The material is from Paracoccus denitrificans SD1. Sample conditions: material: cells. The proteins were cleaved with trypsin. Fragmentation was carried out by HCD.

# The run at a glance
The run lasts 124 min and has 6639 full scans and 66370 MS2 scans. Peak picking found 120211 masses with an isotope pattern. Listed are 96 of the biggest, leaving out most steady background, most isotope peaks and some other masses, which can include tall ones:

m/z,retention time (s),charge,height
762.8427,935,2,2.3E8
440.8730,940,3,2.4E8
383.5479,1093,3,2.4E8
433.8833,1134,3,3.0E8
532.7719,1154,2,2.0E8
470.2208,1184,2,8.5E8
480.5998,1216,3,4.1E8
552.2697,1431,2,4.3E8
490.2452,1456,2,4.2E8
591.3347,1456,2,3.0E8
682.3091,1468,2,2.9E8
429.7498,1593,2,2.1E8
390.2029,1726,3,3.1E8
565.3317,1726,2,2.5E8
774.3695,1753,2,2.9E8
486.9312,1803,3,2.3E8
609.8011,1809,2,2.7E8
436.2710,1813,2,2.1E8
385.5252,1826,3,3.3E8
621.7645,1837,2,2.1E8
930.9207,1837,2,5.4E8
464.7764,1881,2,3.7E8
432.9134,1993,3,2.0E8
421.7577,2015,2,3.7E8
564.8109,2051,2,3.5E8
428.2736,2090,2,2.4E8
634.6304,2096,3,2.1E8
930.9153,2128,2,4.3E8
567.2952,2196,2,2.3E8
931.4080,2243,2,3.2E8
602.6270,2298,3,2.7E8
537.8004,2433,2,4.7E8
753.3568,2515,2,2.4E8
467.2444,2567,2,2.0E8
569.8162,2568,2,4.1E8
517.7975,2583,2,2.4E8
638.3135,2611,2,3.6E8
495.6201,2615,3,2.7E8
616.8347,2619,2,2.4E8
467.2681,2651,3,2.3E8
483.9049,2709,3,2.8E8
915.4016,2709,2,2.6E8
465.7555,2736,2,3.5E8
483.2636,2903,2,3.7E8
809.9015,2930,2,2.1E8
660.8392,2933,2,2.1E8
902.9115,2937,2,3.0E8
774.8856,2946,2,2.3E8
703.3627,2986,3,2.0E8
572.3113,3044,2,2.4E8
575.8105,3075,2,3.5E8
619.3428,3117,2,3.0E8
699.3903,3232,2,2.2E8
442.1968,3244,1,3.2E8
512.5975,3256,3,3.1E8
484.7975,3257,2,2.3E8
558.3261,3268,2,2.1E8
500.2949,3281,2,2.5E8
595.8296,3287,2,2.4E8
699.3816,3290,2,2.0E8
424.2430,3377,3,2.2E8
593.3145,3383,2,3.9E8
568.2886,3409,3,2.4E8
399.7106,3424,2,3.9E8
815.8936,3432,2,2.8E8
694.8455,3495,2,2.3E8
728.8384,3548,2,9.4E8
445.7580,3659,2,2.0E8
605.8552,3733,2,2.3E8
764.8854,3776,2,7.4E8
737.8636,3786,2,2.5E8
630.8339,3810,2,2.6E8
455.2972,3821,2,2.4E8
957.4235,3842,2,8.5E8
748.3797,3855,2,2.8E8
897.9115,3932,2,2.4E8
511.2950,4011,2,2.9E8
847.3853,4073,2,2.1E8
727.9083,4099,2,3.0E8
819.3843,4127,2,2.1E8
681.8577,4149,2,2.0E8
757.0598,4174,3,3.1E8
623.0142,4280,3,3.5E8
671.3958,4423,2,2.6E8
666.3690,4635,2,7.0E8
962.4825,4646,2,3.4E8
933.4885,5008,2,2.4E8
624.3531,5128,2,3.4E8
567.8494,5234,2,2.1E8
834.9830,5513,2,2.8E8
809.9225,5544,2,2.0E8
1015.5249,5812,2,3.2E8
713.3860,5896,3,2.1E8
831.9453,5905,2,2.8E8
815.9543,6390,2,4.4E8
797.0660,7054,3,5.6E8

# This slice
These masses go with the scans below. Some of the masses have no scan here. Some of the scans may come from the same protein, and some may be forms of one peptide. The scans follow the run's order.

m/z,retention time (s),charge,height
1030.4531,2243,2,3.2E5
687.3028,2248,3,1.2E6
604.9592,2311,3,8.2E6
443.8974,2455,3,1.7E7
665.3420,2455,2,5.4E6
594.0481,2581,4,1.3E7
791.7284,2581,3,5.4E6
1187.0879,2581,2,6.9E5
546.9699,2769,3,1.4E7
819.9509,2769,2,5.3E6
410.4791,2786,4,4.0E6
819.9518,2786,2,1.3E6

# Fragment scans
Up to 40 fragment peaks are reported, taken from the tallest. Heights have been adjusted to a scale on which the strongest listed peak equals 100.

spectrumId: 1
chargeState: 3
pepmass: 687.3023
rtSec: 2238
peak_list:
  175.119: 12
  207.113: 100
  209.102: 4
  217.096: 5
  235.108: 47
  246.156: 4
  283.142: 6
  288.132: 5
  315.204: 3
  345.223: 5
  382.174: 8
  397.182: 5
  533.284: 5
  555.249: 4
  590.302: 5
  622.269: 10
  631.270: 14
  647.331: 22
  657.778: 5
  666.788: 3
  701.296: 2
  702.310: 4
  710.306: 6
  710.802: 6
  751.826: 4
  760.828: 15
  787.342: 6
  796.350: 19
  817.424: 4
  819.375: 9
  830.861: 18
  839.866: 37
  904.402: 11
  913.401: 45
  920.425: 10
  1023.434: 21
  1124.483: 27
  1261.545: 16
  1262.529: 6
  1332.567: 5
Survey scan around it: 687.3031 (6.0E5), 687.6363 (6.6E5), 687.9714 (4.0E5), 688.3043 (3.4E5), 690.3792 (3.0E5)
Candidate: AYFSATSAHTCTGDGGGMVAR
Estimated probability: 90%
Also possible: none
Source protein: Succinate dehydrogenase flavoprotein subunit (sdhA, Q59661)
Ion assignments: 207.11 -> a2, 235.11 -> b2, 913.40 -> y19^2, 839.87 -> y18^2, 1124.48 -> y12, 647.33 -> y7, 1023.43 -> y11, 796.35 -> y17^2, 830.86 -> y18-18^2, 1261.55 -> y13, 760.83 -> y16^2, 631.27 -> y13^2, 175.12 -> y1, 904.40 -> y19-18^2, 920.43 -> y10, 622.27 -> y13-18^2, 819.38 -> y9, 382.17 -> b3, 710.80 -> y15^2 M+1, 787.34 -> y17-18^2, 710.31 -> y15^2, 533.28 -> y5, 397.18 -> int TSAH, 657.78 -> y14-18^2, 590.30 -> y6, 1332.57 -> y14, 345.22 -> y3, 217.10 -> b2-18, 751.83 -> y16-18^2, 209.10 -> int AH, 246.16 -> y2, 666.79 -> y14^2, 701.30 -> y15-18^2

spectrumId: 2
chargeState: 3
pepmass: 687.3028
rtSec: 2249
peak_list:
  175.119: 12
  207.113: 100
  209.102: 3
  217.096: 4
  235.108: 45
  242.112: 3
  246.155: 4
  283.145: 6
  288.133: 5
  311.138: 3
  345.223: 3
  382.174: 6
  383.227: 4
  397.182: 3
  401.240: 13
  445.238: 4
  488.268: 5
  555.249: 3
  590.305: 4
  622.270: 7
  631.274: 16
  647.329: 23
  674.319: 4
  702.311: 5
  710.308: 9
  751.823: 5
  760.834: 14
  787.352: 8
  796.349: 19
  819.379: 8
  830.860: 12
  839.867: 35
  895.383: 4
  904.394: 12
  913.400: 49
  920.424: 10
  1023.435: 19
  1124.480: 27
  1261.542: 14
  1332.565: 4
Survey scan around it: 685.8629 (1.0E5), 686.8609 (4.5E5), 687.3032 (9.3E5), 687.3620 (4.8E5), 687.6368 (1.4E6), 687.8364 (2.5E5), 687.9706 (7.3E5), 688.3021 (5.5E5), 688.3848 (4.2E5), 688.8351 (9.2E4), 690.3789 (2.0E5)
Same precursor as scan 1 and at about the same time. Recurring here: that scan's y13, y13^2, y14, y15^2, y16^2, y17^2, y18^2 and y19^2.
Candidate: AYFSATSAHTCTGDGGGMVAR
Estimated probability: 90%
Also possible: none
Source protein: Succinate dehydrogenase flavoprotein subunit (sdhA, Q59661)
Ion assignments: 207.11 -> a2, 913.40 -> y19^2, 235.11 -> b2, 839.87 -> y18^2, 1124.48 -> y12, 647.33 -> y7, 796.35 -> y17^2, 1023.44 -> y11, 631.27 -> y13^2, 760.83 -> y16^2, 1261.54 -> y13, 175.12 -> y1, 904.39 -> y19-18^2, 830.86 -> y18-18^2, 920.42 -> y10, 710.31 -> y15^2, 819.38 -> y9, 787.35 -> y17-18^2, 622.27 -> y13-18^2, 283.15 -> int YF-28, 382.17 -> b3, 751.82 -> y16-18^2, 246.16 -> y2, 1332.57 -> y14, 217.10 -> b2-18, 590.31 -> y6, 209.10 -> int AH, 397.18 -> int TSAH, 345.22 -> y3, 311.14 -> int YF

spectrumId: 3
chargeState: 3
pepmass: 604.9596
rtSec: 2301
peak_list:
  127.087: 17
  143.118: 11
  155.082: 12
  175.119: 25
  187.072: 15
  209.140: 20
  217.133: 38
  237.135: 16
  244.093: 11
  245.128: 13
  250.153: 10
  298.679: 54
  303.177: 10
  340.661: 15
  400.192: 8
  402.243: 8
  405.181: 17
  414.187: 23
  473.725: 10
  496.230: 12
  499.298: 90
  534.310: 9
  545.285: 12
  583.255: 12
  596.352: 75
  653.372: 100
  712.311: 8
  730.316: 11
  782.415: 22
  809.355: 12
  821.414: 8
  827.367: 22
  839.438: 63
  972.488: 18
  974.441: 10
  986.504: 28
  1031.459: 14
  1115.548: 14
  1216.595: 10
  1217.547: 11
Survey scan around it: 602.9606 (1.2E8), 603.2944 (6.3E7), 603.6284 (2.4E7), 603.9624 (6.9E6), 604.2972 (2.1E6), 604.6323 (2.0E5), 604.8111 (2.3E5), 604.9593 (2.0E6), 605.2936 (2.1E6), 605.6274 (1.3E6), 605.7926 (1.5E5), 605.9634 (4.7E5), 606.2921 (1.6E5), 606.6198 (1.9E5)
Candidate: PFGGHTTEFGEGPPVQR
Estimated probability: 99%
Also possible: none
Source protein: Succinate dehydrogenase flavoprotein subunit (sdhA, Q59661)
Ion assignments: 653.37 -> y6, 499.30 -> y4, 596.35 -> y5, 839.44 -> y8, 298.68 -> y5^2, 217.13 -> a2, 986.50 -> y9, 175.12 -> y1, 414.19 -> b8^2, 782.42 -> y7, 827.37 -> b8, 405.18 -> b8-18^2, 127.09 -> int GP-28, 187.07 -> int GE, 340.66 -> b7-18^2, 1115.55 -> y10, 1031.46 -> b10, 245.13 -> b2, 809.36 -> b8-18, 155.08 -> int GP, 496.23 -> b5, 244.09 -> int GEG, 250.15 -> y4^2, 303.18 -> y2, 1216.60 -> y11, 974.44 -> b9, 402.24 -> y3

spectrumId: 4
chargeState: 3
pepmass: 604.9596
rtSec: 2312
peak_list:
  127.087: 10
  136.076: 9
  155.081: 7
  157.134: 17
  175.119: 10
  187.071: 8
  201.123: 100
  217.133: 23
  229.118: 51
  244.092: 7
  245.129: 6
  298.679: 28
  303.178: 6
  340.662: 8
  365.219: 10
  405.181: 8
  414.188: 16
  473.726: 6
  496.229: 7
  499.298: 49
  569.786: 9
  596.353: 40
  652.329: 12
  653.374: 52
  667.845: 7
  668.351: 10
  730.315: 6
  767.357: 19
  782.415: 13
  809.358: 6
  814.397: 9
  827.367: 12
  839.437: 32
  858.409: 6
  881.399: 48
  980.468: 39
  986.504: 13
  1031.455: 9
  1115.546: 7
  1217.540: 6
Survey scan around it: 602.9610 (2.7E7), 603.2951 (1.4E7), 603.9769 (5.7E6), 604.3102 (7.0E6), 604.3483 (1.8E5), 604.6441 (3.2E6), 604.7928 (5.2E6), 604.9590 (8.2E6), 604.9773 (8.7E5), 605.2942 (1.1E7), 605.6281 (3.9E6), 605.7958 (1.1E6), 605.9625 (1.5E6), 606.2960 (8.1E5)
Same precursor as scan 3 and at about the same time. Shared peaks include that scan's y4, y5, y5^2, y6, y7, y8, y9 and y10.
Candidate: PFGGHTTEFGEGPPVQR
Estimated probability: 99%
Also possible: none
Source protein: Succinate dehydrogenase flavoprotein subunit (sdhA, Q59661)
Ion assignments: 653.37 -> y6, 499.30 -> y4, 596.35 -> y5, 839.44 -> y8, 298.68 -> y5^2, 217.13 -> a2, 414.19 -> b8^2, 986.50 -> y9, 782.42 -> y7, 827.37 -> b8, 127.09 -> int GP-28, 175.12 -> y1, 1031.46 -> b10, 405.18 -> b8-18^2, 187.07 -> int GE, 340.66 -> b7-18^2, 1115.55 -> y10, 496.23 -> b5, 155.08 -> int GP, 244.09 -> int GEG, 809.36 -> b8-18, 245.13 -> b2, 858.41 -> y16^2, 303.18 -> y2

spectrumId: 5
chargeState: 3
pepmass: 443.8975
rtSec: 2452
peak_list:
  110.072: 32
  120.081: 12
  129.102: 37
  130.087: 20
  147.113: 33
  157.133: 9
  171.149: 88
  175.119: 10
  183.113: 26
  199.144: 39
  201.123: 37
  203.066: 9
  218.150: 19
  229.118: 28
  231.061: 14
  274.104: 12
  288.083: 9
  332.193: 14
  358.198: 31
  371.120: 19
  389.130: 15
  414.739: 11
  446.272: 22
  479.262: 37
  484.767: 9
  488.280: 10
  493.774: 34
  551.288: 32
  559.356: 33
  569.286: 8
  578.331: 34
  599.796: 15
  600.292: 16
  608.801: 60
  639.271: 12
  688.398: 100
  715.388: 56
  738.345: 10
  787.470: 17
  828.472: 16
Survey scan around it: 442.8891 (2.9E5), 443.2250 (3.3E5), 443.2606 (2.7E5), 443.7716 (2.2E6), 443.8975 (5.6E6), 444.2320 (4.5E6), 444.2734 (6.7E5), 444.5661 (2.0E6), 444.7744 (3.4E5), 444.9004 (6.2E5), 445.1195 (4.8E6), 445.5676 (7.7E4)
Candidate: LDDGTIHVFNAK
Estimated probability: 99%
Also possible: none
Source protein: Succinate dehydrogenase flavoprotein subunit (sdhA, Q59661)
Ion assignments: 608.80 -> y11^2, 715.39 -> y6, 129.10 -> y1-18, 479.26 -> y4, 201.12 -> a2, 578.33 -> y5, 493.77 -> y9^2, 147.11 -> y1, 551.29 -> y10^2, 110.07 -> imm. H, 358.20 -> y6^2, 229.12 -> b2, 130.09 -> y1-17, 218.15 -> y2, 600.29 -> y11-17^2, 828.47 -> y7, 599.80 -> y11-18^2, 389.13 -> int DDGT, 231.06 -> int DD, 332.19 -> y3, 274.10 -> int DGT, 120.08 -> imm. F, 414.74 -> y7^2, 203.07 -> int DD-28, 484.77 -> y9-18^2, 288.08 -> int DDG

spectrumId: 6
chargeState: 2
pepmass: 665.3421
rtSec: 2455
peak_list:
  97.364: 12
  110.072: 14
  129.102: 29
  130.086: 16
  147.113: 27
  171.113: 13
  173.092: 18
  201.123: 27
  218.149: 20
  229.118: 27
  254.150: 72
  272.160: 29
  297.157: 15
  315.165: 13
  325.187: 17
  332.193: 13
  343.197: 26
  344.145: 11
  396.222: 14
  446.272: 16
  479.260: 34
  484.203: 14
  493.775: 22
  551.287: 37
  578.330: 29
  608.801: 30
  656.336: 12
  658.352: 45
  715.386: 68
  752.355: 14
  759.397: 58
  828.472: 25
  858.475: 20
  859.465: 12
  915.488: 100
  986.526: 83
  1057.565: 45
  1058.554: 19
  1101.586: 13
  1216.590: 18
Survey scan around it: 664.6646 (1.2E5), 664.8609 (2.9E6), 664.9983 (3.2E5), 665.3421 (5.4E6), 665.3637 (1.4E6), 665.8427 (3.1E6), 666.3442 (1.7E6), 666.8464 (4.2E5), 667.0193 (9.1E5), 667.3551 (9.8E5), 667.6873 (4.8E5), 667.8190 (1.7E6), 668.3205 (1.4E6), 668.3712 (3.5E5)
Same neutral mass as scan 5, at another charge and at about the same time. Shared peaks include scan 5's y3, y4, y5, y6, y7, y9^2, y10^2 and y11^2.
Candidate: LDDGTIHVFNAK
Estimated probability: 99%
Also possible: none
Source protein: Succinate dehydrogenase flavoprotein subunit (sdhA, Q59661)
Ion assignments: 715.39 -> y6, 551.29 -> y10^2, 479.26 -> y4, 608.80 -> y11^2, 578.33 -> y5, 129.10 -> y1-18, 201.12 -> a2, 147.11 -> y1, 229.12 -> b2, 828.47 -> y7, 493.78 -> y9^2, 218.15 -> y2, 1216.59 -> y11, 130.09 -> y1-17, 110.07 -> imm. H, 484.20 -> b5-18, 752.36 -> b7, 315.17 -> y3-17, 332.19 -> y3, 656.34 -> p-18^2, 344.15 -> b3
Another precursor seems to contribute: ATVAAGVTPDLTGR, 2+, precursor 664.86. Ions: 173.09 -> b2, 272.16 -> b3, 343.20 -> b4, 446.27 -> y4, 658.35 -> y6, 759.40 -> y7, 915.49 -> y9, 986.53 -> y10, 1057.57 -> y11

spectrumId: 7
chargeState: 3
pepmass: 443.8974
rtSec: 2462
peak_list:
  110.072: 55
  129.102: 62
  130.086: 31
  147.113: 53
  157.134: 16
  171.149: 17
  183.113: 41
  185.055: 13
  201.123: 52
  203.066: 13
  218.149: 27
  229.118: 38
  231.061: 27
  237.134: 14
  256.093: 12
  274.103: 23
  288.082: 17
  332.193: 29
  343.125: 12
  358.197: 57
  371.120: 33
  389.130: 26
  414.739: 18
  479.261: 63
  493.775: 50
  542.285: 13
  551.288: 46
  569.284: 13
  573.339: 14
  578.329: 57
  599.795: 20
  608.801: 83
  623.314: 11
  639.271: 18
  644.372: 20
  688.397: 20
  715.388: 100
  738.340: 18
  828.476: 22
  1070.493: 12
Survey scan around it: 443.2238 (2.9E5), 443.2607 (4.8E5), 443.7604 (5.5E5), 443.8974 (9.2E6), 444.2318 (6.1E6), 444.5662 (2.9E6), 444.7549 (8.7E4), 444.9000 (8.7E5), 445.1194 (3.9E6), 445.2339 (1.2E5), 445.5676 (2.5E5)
Same precursor as scan 5 and at about the same time. The peaks in common include that scan's y5, y6, y6^2, y7, y7^2, y9^2, y10^2 and y11^2.
Candidate: LDDGTIHVFNAK
Estimated probability: 99%
Also possible: none
Source protein: Succinate dehydrogenase flavoprotein subunit (sdhA, Q59661)
Ion assignments: 715.39 -> y6, 608.80 -> y11^2, 479.26 -> y4, 129.10 -> y1-18, 358.20 -> y6^2, 578.33 -> y5, 110.07 -> imm. H, 147.11 -> y1, 201.12 -> a2, 493.78 -> y9^2, 551.29 -> y10^2, 229.12 -> b2, 130.09 -> y1-17, 332.19 -> y3, 231.06 -> int DD, 218.15 -> y2, 389.13 -> int DDGT, 274.10 -> int DGT, 828.48 -> y7, 599.80 -> y11-18^2, 414.74 -> y7^2, 288.08 -> int DDG, 237.13 -> int HV, 542.29 -> y10-18^2, 203.07 -> int DD-28, 256.09 -> int DGT-18

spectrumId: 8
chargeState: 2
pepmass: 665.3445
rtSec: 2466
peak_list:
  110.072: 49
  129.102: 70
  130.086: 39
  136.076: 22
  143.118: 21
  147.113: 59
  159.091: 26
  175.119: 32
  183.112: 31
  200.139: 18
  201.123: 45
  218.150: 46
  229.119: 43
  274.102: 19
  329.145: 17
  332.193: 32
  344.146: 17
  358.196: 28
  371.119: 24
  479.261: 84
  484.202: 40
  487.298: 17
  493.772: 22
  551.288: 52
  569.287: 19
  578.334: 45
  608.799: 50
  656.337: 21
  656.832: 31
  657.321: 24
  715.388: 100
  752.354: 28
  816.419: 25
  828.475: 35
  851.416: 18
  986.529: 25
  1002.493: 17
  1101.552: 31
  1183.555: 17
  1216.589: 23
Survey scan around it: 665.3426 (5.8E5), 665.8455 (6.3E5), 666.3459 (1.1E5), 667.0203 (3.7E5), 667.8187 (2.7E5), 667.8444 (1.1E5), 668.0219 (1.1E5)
The same neutral mass as scan 5, in a different charge state and at about the same time. Recurring here: scan 5's y4, y5, y6, y6^2, y7, y9^2, y10^2 and y11^2.
Candidate: LDDGTIHVFNAK
Estimated probability: 99%
Also possible: none
Source protein: Succinate dehydrogenase flavoprotein subunit (sdhA, Q59661)
Ion assignments: 715.39 -> y6, 479.26 -> y4, 129.10 -> y1-18, 147.11 -> y1, 551.29 -> y10^2, 608.80 -> y11^2, 110.07 -> imm. H, 218.15 -> y2, 201.12 -> a2, 578.33 -> y5, 229.12 -> b2, 484.20 -> b5-18, 130.09 -> y1-17, 828.48 -> y7, 332.19 -> y3, 656.83 -> p-17^2, 1101.55 -> y10, 358.20 -> y6^2, 752.35 -> b7, 986.53 -> y9, 1216.59 -> y11, 493.77 -> y9^2, 656.34 -> p-18^2, 274.10 -> int DGT, 851.42 -> b8, 200.14 -> y2-18, 1183.56 -> b11, 344.15 -> b3
Another precursor seems to contribute: QEAWEEAGVVGR, 2+, precursor 665.82. Ions: 175.12 -> y1, 329.15 -> b3, 487.30 -> y5, 816.42 -> y8, 1002.49 -> y9

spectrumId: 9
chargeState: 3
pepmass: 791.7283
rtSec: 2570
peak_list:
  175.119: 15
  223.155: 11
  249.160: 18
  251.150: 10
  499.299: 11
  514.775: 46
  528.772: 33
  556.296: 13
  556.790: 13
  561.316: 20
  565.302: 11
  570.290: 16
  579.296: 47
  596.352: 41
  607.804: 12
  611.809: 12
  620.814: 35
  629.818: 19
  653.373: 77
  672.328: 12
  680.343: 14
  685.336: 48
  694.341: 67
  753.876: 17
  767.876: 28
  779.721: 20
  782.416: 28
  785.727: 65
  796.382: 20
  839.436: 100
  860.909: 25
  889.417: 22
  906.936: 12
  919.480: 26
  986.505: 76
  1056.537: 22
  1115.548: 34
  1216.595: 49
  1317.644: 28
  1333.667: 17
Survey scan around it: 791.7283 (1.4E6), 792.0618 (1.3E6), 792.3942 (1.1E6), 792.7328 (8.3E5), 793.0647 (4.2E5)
Compared with scan 3, this peptide measures about 560.31 Da heavier. Shared peaks include scan 3's y4, y5, y6, y7, y8, y9, y10 and y11. Moved by the same mass, divided by the ion's charge: that scan's b5 to 1056.54 (b9 here), b8^2 to 694.34 (b12^2 here).
Candidate: IYQRPFGGHTTEFGEGPPVQR
Estimated probability: 99%
Also possible: none
Source protein: Succinate dehydrogenase flavoprotein subunit (sdhA, Q59661)
Ion assignments: 839.44 -> y8, 653.37 -> y6, 986.51 -> y9, 694.34 -> b12^2, 785.73 -> p-18^3, 1216.60 -> y11, 685.34 -> b12-18^2, 579.30 -> b10^2, 596.35 -> y5, 620.81 -> b11-18^2, 1115.55 -> y10, 528.77 -> b9^2, 1317.64 -> y12, 782.42 -> y7, 767.88 -> b13^2, 919.48 -> b8, 860.91 -> b15^2, 889.42 -> b16^2, 1056.54 -> b9, 561.32 -> b4, 796.38 -> b14^2, 629.82 -> b11^2, 249.16 -> a2, 570.29 -> b10-18^2, 175.12 -> y1, 906.94 -> y17^2, 499.30 -> y4

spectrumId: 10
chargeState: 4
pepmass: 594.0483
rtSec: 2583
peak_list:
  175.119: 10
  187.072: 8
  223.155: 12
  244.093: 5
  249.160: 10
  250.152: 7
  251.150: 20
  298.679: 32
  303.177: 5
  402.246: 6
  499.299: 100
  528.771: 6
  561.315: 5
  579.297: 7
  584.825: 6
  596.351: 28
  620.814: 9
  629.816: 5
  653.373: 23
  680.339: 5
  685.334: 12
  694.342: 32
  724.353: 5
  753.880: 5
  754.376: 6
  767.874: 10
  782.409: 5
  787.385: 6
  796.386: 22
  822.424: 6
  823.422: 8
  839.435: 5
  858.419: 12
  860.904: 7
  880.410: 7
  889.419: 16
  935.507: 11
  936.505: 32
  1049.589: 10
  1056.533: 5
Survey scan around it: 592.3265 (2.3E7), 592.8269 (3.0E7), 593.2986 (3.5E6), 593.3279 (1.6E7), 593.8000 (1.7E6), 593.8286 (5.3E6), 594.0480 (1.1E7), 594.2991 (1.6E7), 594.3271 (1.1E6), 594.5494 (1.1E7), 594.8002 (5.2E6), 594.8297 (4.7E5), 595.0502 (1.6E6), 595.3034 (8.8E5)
Same neutral mass as scan 9, in a different charge state and at about the same time. Recurring here: that scan's b15^2, b16^2, y1, y4, y5, y6, y7 and y8.
Candidate: IYQRPFGGHTTEFGEGPPVQR
Estimated probability: 99%
Also possible: none
Source protein: Succinate dehydrogenase flavoprotein subunit (sdhA, Q59661)
Ion assignments: 499.30 -> y4, 694.34 -> b12^2, 298.68 -> y5^2, 596.35 -> y5, 653.37 -> y6, 796.39 -> b14^2, 889.42 -> b16^2, 858.42 -> y16^2, 685.33 -> b12-18^2, 175.12 -> y1, 767.87 -> b13^2, 249.16 -> a2, 620.81 -> b11-18^2, 187.07 -> int GE, 250.15 -> y4^2, 860.90 -> b15^2, 579.30 -> b10^2, 880.41 -> b16-18^2, 787.39 -> b14-18^2, 402.25 -> y3, 528.77 -> b9^2, 629.82 -> b11^2, 1056.53 -> b9, 244.09 -> int GEG, 782.41 -> y7, 303.18 -> y2, 839.44 -> y8, 561.32 -> b4

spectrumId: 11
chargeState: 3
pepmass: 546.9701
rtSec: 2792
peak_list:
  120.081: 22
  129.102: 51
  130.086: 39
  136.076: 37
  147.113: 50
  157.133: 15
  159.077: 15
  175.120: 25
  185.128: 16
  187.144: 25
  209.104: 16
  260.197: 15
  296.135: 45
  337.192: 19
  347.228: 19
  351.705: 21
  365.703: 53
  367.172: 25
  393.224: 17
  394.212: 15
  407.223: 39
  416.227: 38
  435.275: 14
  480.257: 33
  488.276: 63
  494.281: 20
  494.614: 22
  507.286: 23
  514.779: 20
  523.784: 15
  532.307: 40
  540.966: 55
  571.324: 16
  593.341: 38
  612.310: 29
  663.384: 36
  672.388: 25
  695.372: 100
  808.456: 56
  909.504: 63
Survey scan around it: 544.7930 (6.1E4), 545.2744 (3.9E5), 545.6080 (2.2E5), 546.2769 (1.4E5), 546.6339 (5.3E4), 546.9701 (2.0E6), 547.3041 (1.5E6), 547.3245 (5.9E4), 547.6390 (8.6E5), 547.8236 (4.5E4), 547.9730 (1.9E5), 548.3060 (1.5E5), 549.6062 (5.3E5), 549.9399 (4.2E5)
Candidate: TGHAILHTLYGQSLK
Estimated probability: 99%
Also possible: none
Source protein: Succinate dehydrogenase flavoprotein subunit (sdhA, Q59661)
Ion assignments: 695.37 -> y6, 909.50 -> y8, 808.46 -> y7, 540.97 -> p-18^3, 365.70 -> b7^2, 129.10 -> y1-18, 147.11 -> y1, 296.14 -> b3, 532.31 -> y5, 407.22 -> b8-18^2, 130.09 -> y1-17, 593.34 -> b6, 416.23 -> b8^2, 136.08 -> imm. Y, 663.38 -> y12-18^2, 480.26 -> b5, 672.39 -> y12^2, 367.17 -> b4, 494.61 -> y13^3 M+1, 494.28 -> y13^3, 514.78 -> y9-18^2, 347.23 -> y3, 209.10 -> int HA, 571.32 -> y10-18^2, 185.13 -> int AI, 523.78 -> y9^2, 260.20 -> y2, 159.08 -> b2, 157.13 -> int AI-28, 435.28 -> int HAIL

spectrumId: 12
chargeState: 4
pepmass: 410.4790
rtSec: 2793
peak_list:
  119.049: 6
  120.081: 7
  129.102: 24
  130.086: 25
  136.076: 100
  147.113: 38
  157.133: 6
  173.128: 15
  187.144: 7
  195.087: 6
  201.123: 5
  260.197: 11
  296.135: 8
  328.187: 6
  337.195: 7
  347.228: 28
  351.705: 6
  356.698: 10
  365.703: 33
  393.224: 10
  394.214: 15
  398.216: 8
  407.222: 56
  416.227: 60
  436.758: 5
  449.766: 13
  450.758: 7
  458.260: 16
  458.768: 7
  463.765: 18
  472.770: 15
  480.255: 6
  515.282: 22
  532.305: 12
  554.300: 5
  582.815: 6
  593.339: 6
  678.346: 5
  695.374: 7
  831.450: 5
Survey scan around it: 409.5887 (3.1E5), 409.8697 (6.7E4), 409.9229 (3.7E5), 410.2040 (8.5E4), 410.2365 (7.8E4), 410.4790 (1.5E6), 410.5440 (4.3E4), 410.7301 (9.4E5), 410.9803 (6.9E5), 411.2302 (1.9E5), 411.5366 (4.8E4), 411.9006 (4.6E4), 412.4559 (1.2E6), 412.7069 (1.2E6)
The same neutral mass as scan 11, in a different charge state and at about the same time. Shared peaks include scan 11's b6, b7^2, b8^2, y1, y2, y3, y5 and y6.
Candidate: TGHAILHTLYGQSLK
Estimated probability: 99%
Also possible: none
Source protein: Succinate dehydrogenase flavoprotein subunit (sdhA, Q59661)
Ion assignments: 136.08 -> imm. Y, 416.23 -> b8^2, 407.22 -> b8-18^2, 147.11 -> y1, 365.70 -> b7^2, 347.23 -> y3, 130.09 -> y1-17, 129.10 -> y1-18, 515.28 -> y5-17, 463.77 -> b9-18^2, 458.26 -> y4-17, 472.77 -> b9^2, 173.13 -> int SL-28, 532.31 -> y5, 260.20 -> y2, 356.70 -> b7-18^2, 296.14 -> b3, 695.37 -> y6, 593.34 -> b6, 582.82 -> b11^2, 195.09 -> int GH, 480.26 -> b5, 678.35 -> y6-17, 554.30 -> b10^2, 831.45 -> b8, 201.12 -> int SL

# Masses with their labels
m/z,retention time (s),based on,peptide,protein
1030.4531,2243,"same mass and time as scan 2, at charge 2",AYFSATSAHTCTGDGGGMVAR,sdhA
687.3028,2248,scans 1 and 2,AYFSATSAHTCTGDGGGMVAR,sdhA
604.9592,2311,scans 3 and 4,PFGGHTTEFGEGPPVQR,sdhA
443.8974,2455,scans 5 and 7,LDDGTIHVFNAK,sdhA
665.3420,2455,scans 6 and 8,LDDGTIHVFNAK,sdhA
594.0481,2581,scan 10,IYQRPFGGHTTEFGEGPPVQR,sdhA
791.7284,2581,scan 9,IYQRPFGGHTTEFGEGPPVQR,sdhA
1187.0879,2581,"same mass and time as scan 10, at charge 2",IYQRPFGGHTTEFGEGPPVQR,sdhA
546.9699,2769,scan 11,TGHAILHTLYGQSLK,sdhA
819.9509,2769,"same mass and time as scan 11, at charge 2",TGHAILHTLYGQSLK,sdhA
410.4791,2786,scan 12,TGHAILHTLYGQSLK,sdhA
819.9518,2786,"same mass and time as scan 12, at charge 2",TGHAILHTLYGQSLK,sdhA

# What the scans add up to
- Scans 1, 2, 3, 4, 5, 6, 7, 8, 9, 10, 11 and 12: 5 peptides of Succinate dehydrogenase flavoprotein subunit (sdhA, Q59661). These scans cover residues 117-137, 145-159, 188-199 and 211-231 of its 600 residues.